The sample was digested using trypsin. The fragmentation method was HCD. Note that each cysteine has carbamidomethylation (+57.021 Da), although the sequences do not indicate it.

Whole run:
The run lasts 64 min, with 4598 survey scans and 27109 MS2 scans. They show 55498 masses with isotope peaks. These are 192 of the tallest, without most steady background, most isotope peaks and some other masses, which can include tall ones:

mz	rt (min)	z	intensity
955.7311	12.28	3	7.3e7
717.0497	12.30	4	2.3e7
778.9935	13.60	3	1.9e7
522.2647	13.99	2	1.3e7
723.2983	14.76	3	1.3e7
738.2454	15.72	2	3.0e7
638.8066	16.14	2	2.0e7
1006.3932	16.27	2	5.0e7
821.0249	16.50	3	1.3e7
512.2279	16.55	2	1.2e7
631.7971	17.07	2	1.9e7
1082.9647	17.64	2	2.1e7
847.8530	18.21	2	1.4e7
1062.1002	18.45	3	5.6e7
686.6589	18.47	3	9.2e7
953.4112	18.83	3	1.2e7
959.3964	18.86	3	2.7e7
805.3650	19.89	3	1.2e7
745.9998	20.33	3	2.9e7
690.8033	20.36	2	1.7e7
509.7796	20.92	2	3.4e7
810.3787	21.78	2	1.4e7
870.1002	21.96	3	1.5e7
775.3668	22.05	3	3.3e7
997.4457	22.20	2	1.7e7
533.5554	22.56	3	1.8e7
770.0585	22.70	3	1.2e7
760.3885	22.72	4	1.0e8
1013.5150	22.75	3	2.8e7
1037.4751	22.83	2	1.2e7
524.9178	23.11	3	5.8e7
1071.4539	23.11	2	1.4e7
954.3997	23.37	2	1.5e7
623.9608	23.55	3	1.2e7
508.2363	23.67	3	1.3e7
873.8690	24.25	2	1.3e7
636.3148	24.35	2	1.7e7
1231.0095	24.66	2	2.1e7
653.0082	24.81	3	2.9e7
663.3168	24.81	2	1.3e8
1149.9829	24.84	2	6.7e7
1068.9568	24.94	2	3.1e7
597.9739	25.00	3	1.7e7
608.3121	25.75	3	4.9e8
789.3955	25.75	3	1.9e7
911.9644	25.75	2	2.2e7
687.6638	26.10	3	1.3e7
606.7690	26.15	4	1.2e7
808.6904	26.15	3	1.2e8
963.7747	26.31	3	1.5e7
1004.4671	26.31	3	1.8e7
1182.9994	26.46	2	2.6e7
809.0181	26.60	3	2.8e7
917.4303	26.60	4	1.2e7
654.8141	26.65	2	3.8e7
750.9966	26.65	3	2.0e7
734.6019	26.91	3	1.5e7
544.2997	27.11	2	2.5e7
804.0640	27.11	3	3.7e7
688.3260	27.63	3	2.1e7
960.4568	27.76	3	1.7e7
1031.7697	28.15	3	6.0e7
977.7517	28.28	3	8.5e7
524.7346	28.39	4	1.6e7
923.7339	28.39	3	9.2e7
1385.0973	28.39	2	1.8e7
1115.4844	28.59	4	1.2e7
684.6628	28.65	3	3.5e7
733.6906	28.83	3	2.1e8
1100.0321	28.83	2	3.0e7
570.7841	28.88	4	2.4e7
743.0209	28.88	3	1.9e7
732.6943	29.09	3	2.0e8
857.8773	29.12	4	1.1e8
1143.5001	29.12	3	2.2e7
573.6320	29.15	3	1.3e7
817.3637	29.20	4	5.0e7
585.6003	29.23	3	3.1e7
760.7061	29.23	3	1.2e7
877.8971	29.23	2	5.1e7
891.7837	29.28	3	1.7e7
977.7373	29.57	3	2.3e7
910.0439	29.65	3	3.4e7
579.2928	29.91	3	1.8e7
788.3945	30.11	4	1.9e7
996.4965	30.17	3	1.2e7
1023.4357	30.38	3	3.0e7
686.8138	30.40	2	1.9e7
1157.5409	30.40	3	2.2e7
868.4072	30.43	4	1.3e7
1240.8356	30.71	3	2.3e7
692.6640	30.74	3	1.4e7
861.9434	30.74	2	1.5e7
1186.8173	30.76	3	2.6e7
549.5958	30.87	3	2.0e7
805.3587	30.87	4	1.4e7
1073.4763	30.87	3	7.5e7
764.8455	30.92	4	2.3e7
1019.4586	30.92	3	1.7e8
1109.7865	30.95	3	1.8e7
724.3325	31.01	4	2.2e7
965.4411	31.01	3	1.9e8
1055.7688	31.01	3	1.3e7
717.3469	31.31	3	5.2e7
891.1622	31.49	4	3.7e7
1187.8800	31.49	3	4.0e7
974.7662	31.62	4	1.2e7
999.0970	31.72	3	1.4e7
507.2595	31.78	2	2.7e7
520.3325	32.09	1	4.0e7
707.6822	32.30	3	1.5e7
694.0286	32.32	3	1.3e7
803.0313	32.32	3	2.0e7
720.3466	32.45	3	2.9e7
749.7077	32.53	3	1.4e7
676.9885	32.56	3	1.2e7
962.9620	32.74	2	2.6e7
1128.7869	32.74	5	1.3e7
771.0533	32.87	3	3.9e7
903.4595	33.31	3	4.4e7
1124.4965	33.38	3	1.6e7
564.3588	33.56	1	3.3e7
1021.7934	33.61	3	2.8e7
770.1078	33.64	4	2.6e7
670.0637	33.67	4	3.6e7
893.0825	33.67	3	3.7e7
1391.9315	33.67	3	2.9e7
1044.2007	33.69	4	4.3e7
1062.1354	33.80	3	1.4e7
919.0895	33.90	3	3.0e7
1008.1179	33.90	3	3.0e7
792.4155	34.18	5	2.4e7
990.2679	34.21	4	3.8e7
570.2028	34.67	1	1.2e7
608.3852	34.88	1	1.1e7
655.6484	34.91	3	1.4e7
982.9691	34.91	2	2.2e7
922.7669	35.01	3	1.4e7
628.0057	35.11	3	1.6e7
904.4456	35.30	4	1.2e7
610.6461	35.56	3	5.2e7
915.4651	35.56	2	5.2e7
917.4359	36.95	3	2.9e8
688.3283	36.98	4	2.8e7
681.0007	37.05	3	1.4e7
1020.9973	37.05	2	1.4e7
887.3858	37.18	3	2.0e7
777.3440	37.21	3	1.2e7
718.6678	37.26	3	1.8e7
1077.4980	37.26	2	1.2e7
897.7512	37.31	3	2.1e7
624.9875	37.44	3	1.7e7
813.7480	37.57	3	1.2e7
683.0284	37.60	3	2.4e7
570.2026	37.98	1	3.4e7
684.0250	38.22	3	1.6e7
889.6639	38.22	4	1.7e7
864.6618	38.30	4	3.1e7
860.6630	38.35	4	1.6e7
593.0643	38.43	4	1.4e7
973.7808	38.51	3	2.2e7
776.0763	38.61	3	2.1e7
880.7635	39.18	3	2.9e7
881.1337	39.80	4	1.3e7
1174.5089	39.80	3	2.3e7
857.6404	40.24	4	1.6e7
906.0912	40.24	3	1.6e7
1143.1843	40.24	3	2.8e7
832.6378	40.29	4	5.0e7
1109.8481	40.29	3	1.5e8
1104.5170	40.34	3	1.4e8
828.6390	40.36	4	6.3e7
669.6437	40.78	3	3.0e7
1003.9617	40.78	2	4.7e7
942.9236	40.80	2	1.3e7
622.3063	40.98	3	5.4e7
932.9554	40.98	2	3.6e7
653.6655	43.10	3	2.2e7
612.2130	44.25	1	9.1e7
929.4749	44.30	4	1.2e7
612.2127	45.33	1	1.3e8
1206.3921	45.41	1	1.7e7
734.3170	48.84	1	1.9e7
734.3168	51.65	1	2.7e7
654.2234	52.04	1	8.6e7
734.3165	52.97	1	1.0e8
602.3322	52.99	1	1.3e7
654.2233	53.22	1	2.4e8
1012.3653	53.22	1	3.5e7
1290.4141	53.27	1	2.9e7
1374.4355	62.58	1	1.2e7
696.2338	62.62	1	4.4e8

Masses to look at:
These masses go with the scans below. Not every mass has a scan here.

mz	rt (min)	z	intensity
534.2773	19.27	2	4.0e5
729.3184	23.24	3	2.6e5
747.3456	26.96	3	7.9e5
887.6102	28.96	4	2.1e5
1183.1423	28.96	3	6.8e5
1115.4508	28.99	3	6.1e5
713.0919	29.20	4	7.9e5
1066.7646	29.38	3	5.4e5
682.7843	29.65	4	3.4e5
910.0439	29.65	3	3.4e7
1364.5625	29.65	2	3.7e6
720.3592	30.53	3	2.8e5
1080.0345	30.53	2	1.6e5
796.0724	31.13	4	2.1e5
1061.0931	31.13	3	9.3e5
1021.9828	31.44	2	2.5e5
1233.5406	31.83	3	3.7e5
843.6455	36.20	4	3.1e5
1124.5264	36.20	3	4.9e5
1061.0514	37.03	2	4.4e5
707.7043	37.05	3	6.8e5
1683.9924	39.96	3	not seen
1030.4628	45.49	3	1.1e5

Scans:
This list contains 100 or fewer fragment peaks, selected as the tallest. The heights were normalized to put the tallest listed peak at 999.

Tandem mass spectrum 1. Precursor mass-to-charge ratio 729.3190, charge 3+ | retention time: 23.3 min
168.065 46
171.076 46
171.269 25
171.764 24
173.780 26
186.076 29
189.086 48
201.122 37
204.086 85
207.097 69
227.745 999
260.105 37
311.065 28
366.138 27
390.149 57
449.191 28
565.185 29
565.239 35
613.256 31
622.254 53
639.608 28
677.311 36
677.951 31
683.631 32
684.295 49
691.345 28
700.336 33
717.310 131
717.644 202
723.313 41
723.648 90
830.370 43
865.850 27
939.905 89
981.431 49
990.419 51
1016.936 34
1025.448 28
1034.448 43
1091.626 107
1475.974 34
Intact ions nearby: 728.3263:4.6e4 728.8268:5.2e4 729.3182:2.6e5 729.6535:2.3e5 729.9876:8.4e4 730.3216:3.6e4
Matches: {"VCNQHSSTVDDIEGHAQTST": "90%"}
Ion assignments: 189.086 is y2-18, 207.097 is y2, 260.105 is b2, 622.254 is b11(2+), 684.295 is y7-17, 723.313 is p-18(3+), 723.648 is p-17(3+), 830.370 is y8, 939.905 is b17(2+), 981.431 is b18-18(2+), 990.419 is b18(2+)

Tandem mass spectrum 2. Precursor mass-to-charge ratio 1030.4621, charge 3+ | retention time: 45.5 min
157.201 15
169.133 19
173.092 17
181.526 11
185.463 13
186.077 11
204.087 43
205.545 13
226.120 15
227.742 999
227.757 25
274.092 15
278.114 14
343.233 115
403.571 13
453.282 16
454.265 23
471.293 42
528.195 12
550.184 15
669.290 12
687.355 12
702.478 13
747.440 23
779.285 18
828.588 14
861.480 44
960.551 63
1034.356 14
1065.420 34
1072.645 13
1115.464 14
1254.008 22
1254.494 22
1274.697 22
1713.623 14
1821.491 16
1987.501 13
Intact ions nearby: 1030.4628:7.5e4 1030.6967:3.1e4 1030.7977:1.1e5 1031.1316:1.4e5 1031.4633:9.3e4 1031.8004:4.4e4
Matches: {"SSMDEGTAGSEAMATEEMSNLVNYIQPVK": "90%"}
Ion assignments: 278.114 is a3, 343.233 is y3, 453.282 is y4-18, 454.265 is y4-17, 471.293 is y4, 550.184 is b5, 747.440 is y6, 779.285 is b8, 861.480 is y7, 960.551 is y8, 1274.697 is y11

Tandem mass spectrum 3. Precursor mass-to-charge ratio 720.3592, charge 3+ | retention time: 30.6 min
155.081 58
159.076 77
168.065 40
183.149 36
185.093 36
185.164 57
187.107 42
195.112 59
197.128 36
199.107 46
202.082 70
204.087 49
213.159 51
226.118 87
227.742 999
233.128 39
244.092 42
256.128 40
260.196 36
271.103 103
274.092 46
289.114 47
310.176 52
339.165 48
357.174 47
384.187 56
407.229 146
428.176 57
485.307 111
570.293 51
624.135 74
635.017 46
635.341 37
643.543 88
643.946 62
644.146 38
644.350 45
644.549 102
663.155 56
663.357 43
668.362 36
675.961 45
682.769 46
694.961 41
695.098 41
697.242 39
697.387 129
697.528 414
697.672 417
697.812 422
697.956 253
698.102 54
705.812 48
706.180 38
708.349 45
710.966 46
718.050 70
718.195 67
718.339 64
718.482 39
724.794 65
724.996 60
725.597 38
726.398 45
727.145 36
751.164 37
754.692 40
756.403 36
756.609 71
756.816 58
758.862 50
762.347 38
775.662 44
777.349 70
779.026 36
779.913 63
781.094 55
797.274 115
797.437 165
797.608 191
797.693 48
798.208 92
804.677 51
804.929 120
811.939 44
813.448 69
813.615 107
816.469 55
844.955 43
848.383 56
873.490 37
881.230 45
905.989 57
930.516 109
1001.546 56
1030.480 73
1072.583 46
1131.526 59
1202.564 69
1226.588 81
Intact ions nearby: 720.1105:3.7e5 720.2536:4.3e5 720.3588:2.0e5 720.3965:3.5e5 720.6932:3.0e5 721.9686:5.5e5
Matches: {"SNSIAAVSVQATGTQSSYPYK": "90%"}
Ion assignments: 202.082 is b2, 271.103 is b3-18, 289.114 is b3, 310.176 is y2, 384.187 is b4-18, 407.229 is y3, 570.293 is y4, 758.862 is y14(2+), 1030.480 is y9, 1131.526 is y10, 1202.564 is y11

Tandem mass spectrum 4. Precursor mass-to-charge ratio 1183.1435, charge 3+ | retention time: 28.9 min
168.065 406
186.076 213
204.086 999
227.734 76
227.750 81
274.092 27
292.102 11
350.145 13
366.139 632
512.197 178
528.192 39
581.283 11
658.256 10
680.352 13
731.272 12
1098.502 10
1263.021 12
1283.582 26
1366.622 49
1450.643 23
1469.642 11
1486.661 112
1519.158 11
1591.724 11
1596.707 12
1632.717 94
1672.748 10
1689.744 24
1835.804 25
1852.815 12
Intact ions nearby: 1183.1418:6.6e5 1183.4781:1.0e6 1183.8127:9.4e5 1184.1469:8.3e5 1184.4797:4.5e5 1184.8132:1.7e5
Matches: {"N(+2262.81)ATGMEVGWYR at M+1": "90%"}
Ion assignments: 168.065 is ox HexNAc-2H2O, 186.076 is ox HexNAc-H2O, 204.086 is ox HexNAc, 274.092 is ox NeuAc-H2O, 292.102 is ox NeuAc, 366.139 is ox HexHexNAc, 512.197 is ox HexHexNAcFuc, 528.192 is ox Hex2HexNAc, 581.283 is y4, 680.352 is y5, 1098.502 is y9, 1283.582 is Y0, 1486.661 is Y1, 1632.717 is Y1+Fuc, 1689.744 is Y2, 1835.804 is Y2+Fuc

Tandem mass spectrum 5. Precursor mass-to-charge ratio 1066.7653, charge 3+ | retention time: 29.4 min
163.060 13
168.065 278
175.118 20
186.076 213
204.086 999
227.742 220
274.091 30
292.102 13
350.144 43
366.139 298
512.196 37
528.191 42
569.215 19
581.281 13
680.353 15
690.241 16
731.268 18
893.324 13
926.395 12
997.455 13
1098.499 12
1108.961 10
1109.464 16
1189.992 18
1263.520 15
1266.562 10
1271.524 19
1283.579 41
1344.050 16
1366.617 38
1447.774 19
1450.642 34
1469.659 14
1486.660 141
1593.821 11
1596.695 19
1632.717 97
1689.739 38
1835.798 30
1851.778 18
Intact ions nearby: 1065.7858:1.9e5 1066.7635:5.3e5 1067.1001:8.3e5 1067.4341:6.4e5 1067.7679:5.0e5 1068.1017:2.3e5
Matches: {"NATGMEVGWYR plus an N-glycan near 1915 Da; its composition is open": "90%"}
Ion assignments: 168.065 is ox HexNAc-2H2O, 175.118 is y1, 186.076 is ox HexNAc-H2O, 204.086 is ox HexNAc, 366.139 is ox HexHexNAc, 512.196 is ox HexHexNAcFuc, 528.191 is ox Hex2HexNAc, 581.281 is y4, 680.353 is y5, 926.395 is Y3(2+), 997.455 is y8, 1098.499 is y9, 1109.464 is b10, 1283.579 is Y0, 1486.660 is Y1, 1632.717 is Y1+Fuc, 1689.739 is Y2, 1835.798 is Y2+Fuc, 1851.778 is Y3

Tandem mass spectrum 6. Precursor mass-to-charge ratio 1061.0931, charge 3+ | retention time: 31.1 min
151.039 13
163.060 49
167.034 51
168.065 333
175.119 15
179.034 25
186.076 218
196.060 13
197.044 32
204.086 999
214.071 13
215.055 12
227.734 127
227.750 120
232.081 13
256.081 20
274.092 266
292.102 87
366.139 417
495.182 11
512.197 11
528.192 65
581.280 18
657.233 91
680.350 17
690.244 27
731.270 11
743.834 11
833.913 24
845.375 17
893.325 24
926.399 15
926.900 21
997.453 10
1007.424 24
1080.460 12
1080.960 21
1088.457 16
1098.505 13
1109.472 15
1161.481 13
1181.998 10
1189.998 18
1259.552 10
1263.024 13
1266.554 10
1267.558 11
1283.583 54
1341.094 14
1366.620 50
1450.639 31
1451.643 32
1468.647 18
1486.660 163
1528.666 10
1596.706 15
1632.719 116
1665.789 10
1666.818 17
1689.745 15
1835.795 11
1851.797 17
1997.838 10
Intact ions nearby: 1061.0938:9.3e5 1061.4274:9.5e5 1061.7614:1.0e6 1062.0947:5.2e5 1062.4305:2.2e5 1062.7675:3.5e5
Matches: {"N(+1897.68)ATGMEVGWYR": "90%"}
Ion assignments: 168.065 is ox HexNAc-2H2O, 175.119 is y1, 186.076 is ox HexNAc-H2O, 204.086 is ox HexNAc, 274.092 is ox NeuAc-H2O, 292.102 is ox NeuAc, 366.139 is ox HexHexNAc, 512.197 is ox HexHexNAcFuc, 528.192 is ox Hex2HexNAc, 581.280 is y4, 657.233 is ox HexHexNAcNeuAc, 680.350 is y5, 743.834 is Y1(2+), 845.375 is Y2(2+), 926.399 is Y3(2+), 926.900 is Y3(2+) iso1, 997.453 is y8, 1007.424 is Y4(2+), 1088.457 is Y5(2+), 1098.505 is y9, 1109.472 is b10, 1283.583 is Y0, 1486.660 is Y1, 1632.719 is Y1+Fuc, 1689.745 is Y2, 1835.795 is Y2+Fuc, 1851.797 is Y3

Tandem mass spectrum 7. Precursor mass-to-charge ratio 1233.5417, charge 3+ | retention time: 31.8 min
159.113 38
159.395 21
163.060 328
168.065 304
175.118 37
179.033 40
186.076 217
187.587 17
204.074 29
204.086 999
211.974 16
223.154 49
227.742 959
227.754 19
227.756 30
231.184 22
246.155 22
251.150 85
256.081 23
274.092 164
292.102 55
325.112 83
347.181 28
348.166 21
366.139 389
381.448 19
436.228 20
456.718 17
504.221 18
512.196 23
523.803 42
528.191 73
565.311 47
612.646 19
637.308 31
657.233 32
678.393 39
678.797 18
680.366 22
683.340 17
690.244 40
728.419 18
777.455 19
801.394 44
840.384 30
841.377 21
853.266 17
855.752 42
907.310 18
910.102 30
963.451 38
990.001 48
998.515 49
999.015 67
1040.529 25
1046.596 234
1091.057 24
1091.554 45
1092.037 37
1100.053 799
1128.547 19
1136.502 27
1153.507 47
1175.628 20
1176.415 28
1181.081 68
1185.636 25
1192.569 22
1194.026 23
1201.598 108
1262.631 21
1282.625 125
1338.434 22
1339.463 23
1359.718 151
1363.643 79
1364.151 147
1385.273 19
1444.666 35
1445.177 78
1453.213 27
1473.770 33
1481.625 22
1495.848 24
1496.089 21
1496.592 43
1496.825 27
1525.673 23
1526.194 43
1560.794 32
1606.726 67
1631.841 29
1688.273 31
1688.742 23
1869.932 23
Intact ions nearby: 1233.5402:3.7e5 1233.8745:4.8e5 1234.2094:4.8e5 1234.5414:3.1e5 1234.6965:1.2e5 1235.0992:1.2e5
Matches: {"HLNASNPSEPATVIFTAAR, glycosylated (about 1703 Da of glycan, composition uncertain)": "90%"}
Ion assignments: 168.065 is ox HexNAc-2H2O, 175.118 is y1, 186.076 is ox HexNAc-H2O, 204.086 is ox HexNAc, 223.154 is a2, 246.155 is y2, 251.150 is b2, 347.181 is b3-18, 348.166 is b3-17, 366.139 is ox HexHexNAc, 436.228 is b4, 523.803 is y10(2+), 528.191 is ox Hex2HexNAc, 565.311 is y5, 637.308 is b6, 678.393 is y6, 680.366 is y13(2+), 777.455 is y7, 801.394 is Y2(3+), 963.451 is Y5(3+), 998.515 is Y0(2+), 999.015 is Y0(2+) iso1, 1046.596 is y10, 1100.053 is Y1(2+), 1175.628 is y11, 1201.598 is Y2(2+), 1282.625 is Y3(2+), 1359.718 is y13, 1363.643 is Y4(2+), 1364.151 is Y4(2+) iso1, 1444.666 is Y5(2+), 1445.177 is Y5(2+) iso1, 1473.770 is y14, 1560.794 is y15, 1631.841 is y16

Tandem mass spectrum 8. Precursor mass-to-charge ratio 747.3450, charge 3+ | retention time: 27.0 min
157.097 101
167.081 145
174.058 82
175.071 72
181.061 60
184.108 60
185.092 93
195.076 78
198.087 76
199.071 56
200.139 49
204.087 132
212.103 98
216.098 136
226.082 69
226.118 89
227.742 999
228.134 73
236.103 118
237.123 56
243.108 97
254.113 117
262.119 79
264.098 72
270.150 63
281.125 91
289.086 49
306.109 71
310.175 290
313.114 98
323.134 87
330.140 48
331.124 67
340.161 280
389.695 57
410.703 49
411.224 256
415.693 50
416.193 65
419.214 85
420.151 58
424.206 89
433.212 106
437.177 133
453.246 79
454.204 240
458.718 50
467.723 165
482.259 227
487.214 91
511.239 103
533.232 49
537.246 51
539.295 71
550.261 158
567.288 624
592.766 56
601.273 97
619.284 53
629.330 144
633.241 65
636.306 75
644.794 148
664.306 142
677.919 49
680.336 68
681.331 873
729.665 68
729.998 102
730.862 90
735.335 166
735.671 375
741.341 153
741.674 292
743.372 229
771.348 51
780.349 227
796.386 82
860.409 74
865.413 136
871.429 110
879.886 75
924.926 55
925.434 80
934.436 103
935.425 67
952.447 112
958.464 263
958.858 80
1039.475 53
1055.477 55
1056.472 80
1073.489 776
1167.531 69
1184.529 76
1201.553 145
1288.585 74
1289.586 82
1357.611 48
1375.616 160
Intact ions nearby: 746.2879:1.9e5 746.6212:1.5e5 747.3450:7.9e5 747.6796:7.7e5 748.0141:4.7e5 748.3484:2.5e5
Matches: {"NPQNINPSSSQN(+0.98)SQNFATYK": "95%"}
Ion assignments: 157.097 is internal PS-28, 167.081 is internal PS-18, 175.071 is internal SS, 184.108 is a2, 185.092 is internal PS, 195.076 is b2-17, 198.087 is internal SQ-18, 200.139 is internal NI-28, 212.103 is b2, 216.098 is internal SQ, 226.118 is internal PQ, 228.134 is internal NI, 243.108 is internal QN, 262.119 is internal NF, 310.175 is y2, 313.114 is internal SQN(+0.98)-18, 323.134 is b3-17, 330.140 is internal SQN, 331.124 is internal SQN(+0.98), 340.161 is b3, 411.224 is y3, 437.177 is b4-17, 453.246 is internal PQNI, 454.204 is b4, 482.259 is y4, 487.214 is internal PSSSQ, 537.246 is y9(2+), 539.295 is a5, 550.261 is b5-17, 567.288 is b5, 592.766 is y10-17(2+), 601.273 is y10(2+), 629.330 is y5, 644.794 is y11(2+), 664.306 is b6-17, 681.331 is b6, 741.341 is p-18(3+), 741.674 is p-17(3+), 743.372 is y6, 771.348 is y14-18(2+), 780.349 is y14(2+), 865.413 is b8, 871.429 is y7, 934.436 is b9-18, 935.425 is b9-17, 952.447 is b9, 958.464 is y8, 1039.475 is b10, 1055.477 is y9-18, 1056.472 is y9-17, 1073.489 is y9, 1167.531 is b11, 1184.529 is y10-17, 1201.553 is y10, 1288.585 is y11, 1289.586 is y11 iso1, 1357.611 is y12-18, 1375.616 is y12

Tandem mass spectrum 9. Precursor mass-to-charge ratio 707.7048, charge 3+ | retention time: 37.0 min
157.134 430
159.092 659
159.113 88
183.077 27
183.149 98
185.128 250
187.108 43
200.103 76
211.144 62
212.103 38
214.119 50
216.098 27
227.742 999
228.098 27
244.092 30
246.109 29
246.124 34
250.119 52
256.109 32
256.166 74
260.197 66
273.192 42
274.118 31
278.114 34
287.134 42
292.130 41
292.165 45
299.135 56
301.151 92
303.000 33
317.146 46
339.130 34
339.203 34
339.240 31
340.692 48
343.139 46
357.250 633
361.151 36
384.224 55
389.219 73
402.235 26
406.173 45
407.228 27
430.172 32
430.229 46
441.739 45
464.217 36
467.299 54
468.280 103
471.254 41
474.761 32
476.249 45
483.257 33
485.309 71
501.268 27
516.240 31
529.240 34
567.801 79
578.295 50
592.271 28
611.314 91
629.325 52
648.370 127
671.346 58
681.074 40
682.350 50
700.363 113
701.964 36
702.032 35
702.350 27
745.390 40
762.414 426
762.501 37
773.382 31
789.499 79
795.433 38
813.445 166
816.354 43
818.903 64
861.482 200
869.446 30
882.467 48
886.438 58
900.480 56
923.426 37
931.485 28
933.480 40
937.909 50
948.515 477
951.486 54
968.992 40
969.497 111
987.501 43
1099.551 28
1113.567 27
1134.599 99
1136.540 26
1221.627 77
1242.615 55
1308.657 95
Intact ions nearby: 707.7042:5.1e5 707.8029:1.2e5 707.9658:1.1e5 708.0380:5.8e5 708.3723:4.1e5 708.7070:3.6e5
Matches: {"AIAQSGTAISSWSVNYQPLK": "99%"}
Ion assignments: 157.134 is a2, 159.092 is W immonium, 159.113 is internal SV-28, 183.149 is internal PL-28, 185.128 is b2, 187.108 is internal SV, 200.103 is internal AQ, 211.144 is internal PL, 214.119 is internal VN, 216.098 is internal QS, 228.098 is internal SGT-18, 246.109 is internal SGT, 246.124 is internal SW-28, 250.119 is internal NY-28, 256.109 is internal SW-18, 256.166 is b3, 260.197 is y2, 274.118 is internal SW, 278.114 is internal NY, 287.134 is internal AQS, 292.130 is internal YQ, 301.151 is internal SVN, 317.146 is internal SGTA, 339.203 is internal QPL, 339.240 is y3-18, 343.139 is internal SSW-18, 357.250 is y3, 361.151 is internal SSW, 384.224 is b4, 406.173 is internal NYQ, 464.217 is internal SVNY, 467.299 is y4-18, 468.280 is y4-17, 471.254 is b5, 474.761 is y8(2+), 485.309 is y4, 567.801 is y9(2+), 611.314 is y10(2+), 629.325 is b7, 648.370 is y5, 682.350 is b8-18, 700.363 is b8, 702.032 is p-17(3+), 745.390 is y6-17, 762.414 is y6, 795.433 is b9-18, 813.445 is b9, 861.482 is y7, 869.446 is y16(2+), 882.467 is b10-18, 900.480 is b10, 931.485 is y8-17, 933.480 is y17(2+), 948.515 is y8, 968.992 is y18(2+), 969.497 is b11-18, 1134.599 is y9, 1221.627 is y10, 1242.615 is b13-18, 1308.657 is y11

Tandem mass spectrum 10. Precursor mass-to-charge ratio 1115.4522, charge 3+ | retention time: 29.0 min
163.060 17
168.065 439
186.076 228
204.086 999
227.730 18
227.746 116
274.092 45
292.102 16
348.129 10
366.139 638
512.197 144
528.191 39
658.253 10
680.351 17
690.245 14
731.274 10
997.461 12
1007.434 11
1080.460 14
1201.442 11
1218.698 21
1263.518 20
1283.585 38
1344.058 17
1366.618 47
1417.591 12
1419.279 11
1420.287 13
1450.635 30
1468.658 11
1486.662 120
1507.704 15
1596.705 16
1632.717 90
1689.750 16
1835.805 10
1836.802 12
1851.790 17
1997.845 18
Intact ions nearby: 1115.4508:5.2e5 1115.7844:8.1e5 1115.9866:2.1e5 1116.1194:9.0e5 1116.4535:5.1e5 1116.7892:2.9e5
Matches: {"N(+2059.73)ATGMEVGWYR at M+1": "90%"}
Ion assignments: 168.065 is ox HexNAc-2H2O, 186.076 is ox HexNAc-H2O, 204.086 is ox HexNAc, 274.092 is ox NeuAc-H2O, 292.102 is ox NeuAc, 366.139 is ox HexHexNAc, 512.197 is ox HexHexNAcFuc, 528.191 is ox Hex2HexNAc, 680.351 is y5, 997.461 is y8, 1007.434 is Y4(2+), 1283.585 is Y0, 1486.662 is Y1, 1632.717 is Y1+Fuc, 1689.750 is Y2, 1835.805 is Y2+Fuc, 1836.802 is Y2+Fuc iso1, 1851.790 is Y3

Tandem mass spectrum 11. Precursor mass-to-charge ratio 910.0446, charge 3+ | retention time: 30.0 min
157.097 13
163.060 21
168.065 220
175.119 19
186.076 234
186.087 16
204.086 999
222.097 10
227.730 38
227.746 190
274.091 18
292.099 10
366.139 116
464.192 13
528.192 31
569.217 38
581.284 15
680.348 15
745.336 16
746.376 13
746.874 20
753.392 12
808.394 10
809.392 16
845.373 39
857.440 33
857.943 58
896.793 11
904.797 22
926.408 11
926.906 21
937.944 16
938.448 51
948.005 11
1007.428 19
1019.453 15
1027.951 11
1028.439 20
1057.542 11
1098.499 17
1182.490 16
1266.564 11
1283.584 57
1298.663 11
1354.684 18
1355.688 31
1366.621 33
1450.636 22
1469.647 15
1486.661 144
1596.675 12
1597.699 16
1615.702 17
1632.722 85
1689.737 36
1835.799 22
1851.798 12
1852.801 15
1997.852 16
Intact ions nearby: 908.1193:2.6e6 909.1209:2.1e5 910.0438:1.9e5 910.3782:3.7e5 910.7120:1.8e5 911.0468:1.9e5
Matches: {"NATGMEVGWYR carrying about 1445 Da of N-glycan of unsettled composition": "90%"}
Ion assignments: 157.097 is internal VG, 168.065 is ox HexNAc-2H2O, 175.119 is y1, 186.076 is ox HexNAc-H2O, 186.087 is b2, 204.086 is ox HexNAc, 366.139 is ox HexHexNAc, 528.192 is ox Hex2HexNAc, 581.284 is y4, 680.348 is y5, 809.392 is y6, 845.373 is Y2(2+), 1007.428 is Y4(2+), 1098.499 is y9, 1283.584 is Y0, 1486.661 is Y1, 1632.722 is Y1+Fuc, 1689.737 is Y2, 1835.799 is Y2+Fuc, 1851.798 is Y3, 1852.801 is Y3 iso1

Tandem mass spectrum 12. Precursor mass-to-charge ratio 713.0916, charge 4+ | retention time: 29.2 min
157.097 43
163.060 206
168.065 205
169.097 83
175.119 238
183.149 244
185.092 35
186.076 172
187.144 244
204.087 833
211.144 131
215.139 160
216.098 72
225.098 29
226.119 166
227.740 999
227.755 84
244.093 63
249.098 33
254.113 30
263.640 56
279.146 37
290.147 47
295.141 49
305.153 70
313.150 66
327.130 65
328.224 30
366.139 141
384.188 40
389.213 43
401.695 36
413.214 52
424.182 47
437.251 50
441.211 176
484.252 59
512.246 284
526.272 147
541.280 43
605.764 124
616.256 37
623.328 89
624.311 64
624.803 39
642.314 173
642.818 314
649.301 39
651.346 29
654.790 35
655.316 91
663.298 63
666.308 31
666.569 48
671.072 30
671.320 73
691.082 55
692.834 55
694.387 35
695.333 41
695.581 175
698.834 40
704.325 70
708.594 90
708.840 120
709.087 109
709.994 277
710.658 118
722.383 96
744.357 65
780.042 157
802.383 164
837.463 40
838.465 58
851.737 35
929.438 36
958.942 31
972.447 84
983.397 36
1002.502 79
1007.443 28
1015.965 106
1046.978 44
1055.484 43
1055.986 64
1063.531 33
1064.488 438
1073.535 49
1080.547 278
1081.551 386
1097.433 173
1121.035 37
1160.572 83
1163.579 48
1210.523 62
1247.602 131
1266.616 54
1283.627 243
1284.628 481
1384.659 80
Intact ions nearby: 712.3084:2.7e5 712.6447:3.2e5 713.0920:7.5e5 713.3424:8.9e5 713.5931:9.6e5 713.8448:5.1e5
Matches: {"APQSGAPLPSSTNEQHSSASIFEHVDR": "99%"}
Ion assignments: 169.097 is b2, 175.119 is y1, 216.098 is internal SGA, 226.119 is internal GAP, 263.640 is y4(2+), 279.146 is b3-18, 290.147 is y2, 295.141 is internal PQS-18, 313.150 is internal PQS, 384.188 is b4, 389.213 is y3, 401.695 is y6(2+), 413.214 is a5, 424.182 is b5-17, 441.211 is b5, 484.252 is a6, 512.246 is b6, 526.272 is y4, 616.256 is internal PSSTNE, 624.311 is y11(2+), 655.316 is y5, 671.072 is y25(4+), 671.320 is y25(4+) iso1, 692.834 is y12(2+), 694.387 is a8, 695.333 is y26(4+), 708.594 is p-18(4+), 708.840 is p-17(4+), 709.087 is p-17(4+) iso1, 709.994 is y19(3+), 722.383 is b8, 780.042 is y21(3+), 802.383 is y6, 851.737 is y24(3+), 958.942 is b20-18(2+), 972.447 is y17(2+), 1002.502 is y8, 1007.443 is y18-17(2+), 1015.965 is y18(2+), 1055.484 is y19-18(2+), 1055.986 is y19-18(2+) iso1, 1064.488 is y19(2+), 1073.535 is y9, 1121.035 is y20(2+), 1160.572 is y10, 1247.602 is y11, 1384.659 is y12

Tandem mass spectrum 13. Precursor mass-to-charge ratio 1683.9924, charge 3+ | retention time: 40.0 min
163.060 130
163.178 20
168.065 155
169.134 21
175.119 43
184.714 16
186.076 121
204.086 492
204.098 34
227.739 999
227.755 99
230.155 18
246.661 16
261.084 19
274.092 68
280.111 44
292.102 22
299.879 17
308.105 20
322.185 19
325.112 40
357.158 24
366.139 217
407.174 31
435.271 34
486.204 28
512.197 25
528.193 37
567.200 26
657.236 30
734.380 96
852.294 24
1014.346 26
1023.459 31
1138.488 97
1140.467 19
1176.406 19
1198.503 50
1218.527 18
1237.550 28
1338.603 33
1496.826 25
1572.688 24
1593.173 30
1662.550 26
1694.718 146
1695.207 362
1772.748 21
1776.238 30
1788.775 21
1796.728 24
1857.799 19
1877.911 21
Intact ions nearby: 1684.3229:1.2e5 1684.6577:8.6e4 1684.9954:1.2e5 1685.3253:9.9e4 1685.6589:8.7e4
Matches: {"CFVCPVEYNNDTNSFTVDCEPSDLFR carrying about 1865 Da of N-glycan of unsettled composition": "90%"}
Ion assignments: 168.065 is ox HexNAc-2H2O, 175.119 is y1, 186.076 is ox HexNAc-H2O, 204.086 is ox HexNAc, 280.111 is a2, 308.105 is b2, 322.185 is y2, 357.158 is internal VCP, 366.139 is ox HexHexNAc, 407.174 is b3, 435.271 is y3, 486.204 is internal CPVE, 528.193 is ox Hex2HexNAc, 567.200 is b4, 734.380 is y6, 1023.459 is y8, 1138.488 is y9, 1237.550 is y10, 1338.603 is y11, 1572.688 is y13, 1593.173 is Y0(2+), 1694.718 is Y1(2+), 1695.207 is Y1(2+) iso1

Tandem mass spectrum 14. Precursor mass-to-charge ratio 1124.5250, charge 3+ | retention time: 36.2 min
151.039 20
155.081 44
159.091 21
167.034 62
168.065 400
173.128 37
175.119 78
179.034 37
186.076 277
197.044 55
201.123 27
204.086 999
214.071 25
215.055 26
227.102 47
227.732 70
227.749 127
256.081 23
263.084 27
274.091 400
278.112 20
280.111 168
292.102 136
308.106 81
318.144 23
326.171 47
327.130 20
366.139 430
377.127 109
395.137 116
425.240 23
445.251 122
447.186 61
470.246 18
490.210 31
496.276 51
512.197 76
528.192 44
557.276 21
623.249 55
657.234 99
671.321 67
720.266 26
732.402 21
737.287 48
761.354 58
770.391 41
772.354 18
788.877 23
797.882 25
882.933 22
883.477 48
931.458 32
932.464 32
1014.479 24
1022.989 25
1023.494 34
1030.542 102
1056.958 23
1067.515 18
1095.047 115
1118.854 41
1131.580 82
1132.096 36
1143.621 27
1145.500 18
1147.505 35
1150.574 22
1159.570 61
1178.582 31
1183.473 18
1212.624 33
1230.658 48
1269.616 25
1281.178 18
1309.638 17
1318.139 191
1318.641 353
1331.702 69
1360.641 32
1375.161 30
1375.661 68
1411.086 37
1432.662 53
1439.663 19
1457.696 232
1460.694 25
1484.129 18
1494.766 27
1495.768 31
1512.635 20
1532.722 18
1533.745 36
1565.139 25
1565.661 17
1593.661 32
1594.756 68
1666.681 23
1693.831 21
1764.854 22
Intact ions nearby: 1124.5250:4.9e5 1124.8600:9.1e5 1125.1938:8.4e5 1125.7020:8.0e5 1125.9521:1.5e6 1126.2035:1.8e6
Matches: {"CFSIDNPGYEPEVVAVHPGGDTVAVGGSDGNVR": "99%"}
Ion assignments: 175.119 is y1, 280.111 is a2, 308.106 is b2, 318.144 is internal PGY, 326.171 is internal PEV, 327.130 is internal DNP, 377.127 is b3-18, 395.137 is b3, 425.240 is internal PEVV, 445.251 is y4, 447.186 is internal PGYE, 490.210 is b4-18, 496.276 is internal PEVVA, 623.249 is b5, 720.266 is b6-17, 737.287 is b6, 761.354 is y8, 788.877 is y17-18(2+), 797.882 is y17(2+), 882.933 is y19(2+), 931.458 is y10, 932.464 is y20(2+), 1095.047 is y23(2+), 1118.854 is p-17(3+), 1131.580 is y12, 1150.574 is y24-18(2+), 1159.570 is y24(2+), 1183.473 is b10, 1269.616 is y26(2+), 1309.638 is y27-17(2+), 1318.139 is y27(2+), 1318.641 is y27(2+) iso1, 1360.641 is y15, 1375.161 is y28(2+), 1375.661 is y28(2+) iso1, 1432.662 is y29(2+), 1457.696 is y16, 1532.722 is y31(2+), 1594.756 is y17, 1693.831 is y18, 1764.854 is y19

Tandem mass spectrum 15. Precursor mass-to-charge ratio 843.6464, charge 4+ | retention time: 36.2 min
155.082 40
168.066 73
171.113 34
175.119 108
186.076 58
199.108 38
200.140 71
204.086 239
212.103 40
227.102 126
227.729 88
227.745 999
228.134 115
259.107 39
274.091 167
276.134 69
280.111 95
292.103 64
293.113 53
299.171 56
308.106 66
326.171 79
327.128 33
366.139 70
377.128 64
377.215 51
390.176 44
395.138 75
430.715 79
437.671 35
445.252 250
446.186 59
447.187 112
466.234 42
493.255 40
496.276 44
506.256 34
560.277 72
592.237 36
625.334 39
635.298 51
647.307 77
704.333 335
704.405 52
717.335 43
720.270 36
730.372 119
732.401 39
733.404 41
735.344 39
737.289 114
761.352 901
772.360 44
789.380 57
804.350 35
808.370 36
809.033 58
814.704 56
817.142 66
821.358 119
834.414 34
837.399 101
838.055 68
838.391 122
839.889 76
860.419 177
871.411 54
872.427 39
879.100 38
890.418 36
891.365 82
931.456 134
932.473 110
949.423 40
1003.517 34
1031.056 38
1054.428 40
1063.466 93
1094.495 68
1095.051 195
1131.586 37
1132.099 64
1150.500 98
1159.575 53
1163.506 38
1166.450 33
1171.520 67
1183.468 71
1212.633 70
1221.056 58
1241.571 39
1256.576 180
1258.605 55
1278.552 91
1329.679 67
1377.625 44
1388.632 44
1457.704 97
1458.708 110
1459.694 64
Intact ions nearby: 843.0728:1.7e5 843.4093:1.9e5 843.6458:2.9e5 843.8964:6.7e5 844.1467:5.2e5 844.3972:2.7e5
Same neutral mass as scan 14, at another charge and at about the same time. Recurring here: that scan's y4, y8, y10, y12, y16, y20(2+), y23(2+) and y24(2+).
Matches: {"CFSIDNPGYEPEVVAVHPGGDTVAVGGSDGNVR": "99%"}
Ion assignments: 155.082 is internal PG, 171.113 is internal VA, 175.119 is y1, 199.108 is internal EP-28, 212.103 is internal NP, 227.102 is internal EP, 228.134 is internal AVG, 280.111 is a2, 293.113 is internal YE, 308.106 is b2, 326.171 is internal PEV, 327.128 is internal DNP, 377.128 is b3-18, 395.138 is b3, 430.715 is y9(2+), 445.252 is y4, 447.187 is internal PGYE, 466.234 is y10(2+), 496.276 is internal PEVVA, 560.277 is y5, 647.307 is y6, 704.333 is y7, 720.270 is b6-17, 730.372 is y23(3+), 737.289 is b6, 761.352 is y8, 860.419 is y9, 879.100 is y27(3+), 891.365 is b8, 931.456 is y10, 932.473 is y20(2+), 949.423 is b17-17(2+), 1054.428 is b9, 1095.051 is y23(2+), 1131.586 is y12, 1159.575 is y24(2+), 1166.450 is b10-17, 1171.520 is b22(2+), 1183.468 is b10, 1221.056 is b23(2+), 1256.576 is b24(2+), 1457.704 is y16, 1458.708 is y16 iso1
Likely also present: FQNVNSVTIFVQSNQGEEETTR, charge 3, m/z 843.07; its peaks: 276.134 is b2, 377.215 is y3, 390.176 is b3, 506.256 is y4, 635.298 is y5, 821.358 is y7, 1003.517 is b9, 1063.466 is y9, 1150.500 is y10, 1278.552 is y11, 1377.625 is y12

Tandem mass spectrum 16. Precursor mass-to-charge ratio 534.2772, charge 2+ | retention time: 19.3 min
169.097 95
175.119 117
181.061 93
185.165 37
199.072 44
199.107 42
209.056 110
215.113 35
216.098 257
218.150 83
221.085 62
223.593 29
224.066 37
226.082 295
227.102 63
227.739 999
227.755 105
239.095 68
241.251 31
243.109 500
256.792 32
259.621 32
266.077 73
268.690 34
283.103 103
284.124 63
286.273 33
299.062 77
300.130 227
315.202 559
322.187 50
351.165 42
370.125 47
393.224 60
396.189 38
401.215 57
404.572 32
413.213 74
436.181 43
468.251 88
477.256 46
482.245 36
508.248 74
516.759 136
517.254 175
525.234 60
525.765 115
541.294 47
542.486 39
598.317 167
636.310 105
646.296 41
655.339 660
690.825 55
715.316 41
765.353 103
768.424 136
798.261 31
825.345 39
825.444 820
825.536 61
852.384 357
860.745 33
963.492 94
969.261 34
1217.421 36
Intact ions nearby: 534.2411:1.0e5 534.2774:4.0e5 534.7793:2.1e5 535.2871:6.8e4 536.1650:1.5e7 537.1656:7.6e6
Matches: {"NQGLGGPEPAK": "99%"}
Ion assignments: 169.097 is internal PA, 199.107 is internal PE-28, 215.113 is a2, 218.150 is y2, 226.082 is b2-17, 227.102 is internal PE, 243.109 is b2, 283.103 is b3-17, 284.124 is internal GPE, 300.130 is b3, 315.202 is y3, 396.189 is b4-17, 413.213 is b4, 468.251 is y10-18(2+), 477.256 is y10(2+), 525.765 is p-17(2+), 541.294 is y5, 598.317 is y6, 655.339 is y7, 768.424 is y8, 825.444 is y9

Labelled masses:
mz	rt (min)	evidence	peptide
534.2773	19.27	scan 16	NQGLGGPEPAK
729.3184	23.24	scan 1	VCNQHSSTVDDIEGHAQTST
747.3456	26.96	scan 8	NPQNINPSSSQN(+0.98)SQNFATYK
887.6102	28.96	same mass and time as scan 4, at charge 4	N(+2262.81)ATGMEVGWYR at M+1
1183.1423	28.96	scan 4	N(+2262.81)ATGMEVGWYR at M+1
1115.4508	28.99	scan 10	N(+2059.73)ATGMEVGWYR at M+1
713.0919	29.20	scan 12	APQSGAPLPSSTNEQHSSASIFEHVDR
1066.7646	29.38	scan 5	NATGMEVGWYR with an N-glycan of about 1915 Da, composition not settled
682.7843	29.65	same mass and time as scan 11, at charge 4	NATGMEVGWYR, glycosylated (about 1445 Da of glycan, composition uncertain)
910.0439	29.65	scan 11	NATGMEVGWYR plus an N-glycan near 1445 Da; its composition is open
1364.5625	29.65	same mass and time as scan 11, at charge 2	NATGMEVGWYR with an N-glycan of about 1445 Da, composition not settled
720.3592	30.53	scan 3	SNSIAAVSVQATGTQSSYPYK
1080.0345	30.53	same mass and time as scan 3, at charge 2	SNSIAAVSVQATGTQSSYPYK
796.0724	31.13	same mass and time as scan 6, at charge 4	N(+1897.68)ATGMEVGWYR
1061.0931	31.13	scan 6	N(+1897.68)ATGMEVGWYR
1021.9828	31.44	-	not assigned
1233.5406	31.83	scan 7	HLNASNPSEPATVIFTAAR with an N-glycan of about 1703 Da, composition not settled
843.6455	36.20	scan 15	CFSIDNPGYEPEVVAVHPGGDTVAVGGSDGNVR
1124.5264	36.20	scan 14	CFSIDNPGYEPEVVAVHPGGDTVAVGGSDGNVR
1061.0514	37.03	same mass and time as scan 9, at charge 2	AIAQSGTAISSWSVNYQPLK
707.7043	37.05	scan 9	AIAQSGTAISSWSVNYQPLK
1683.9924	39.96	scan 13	CFVCPVEYNNDTNSFTVDCEPSDLFR, glycosylated (about 1865 Da of glycan, composition uncertain)
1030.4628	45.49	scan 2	SSMDEGTAGSEAMATEEMSNLVNYIQPVK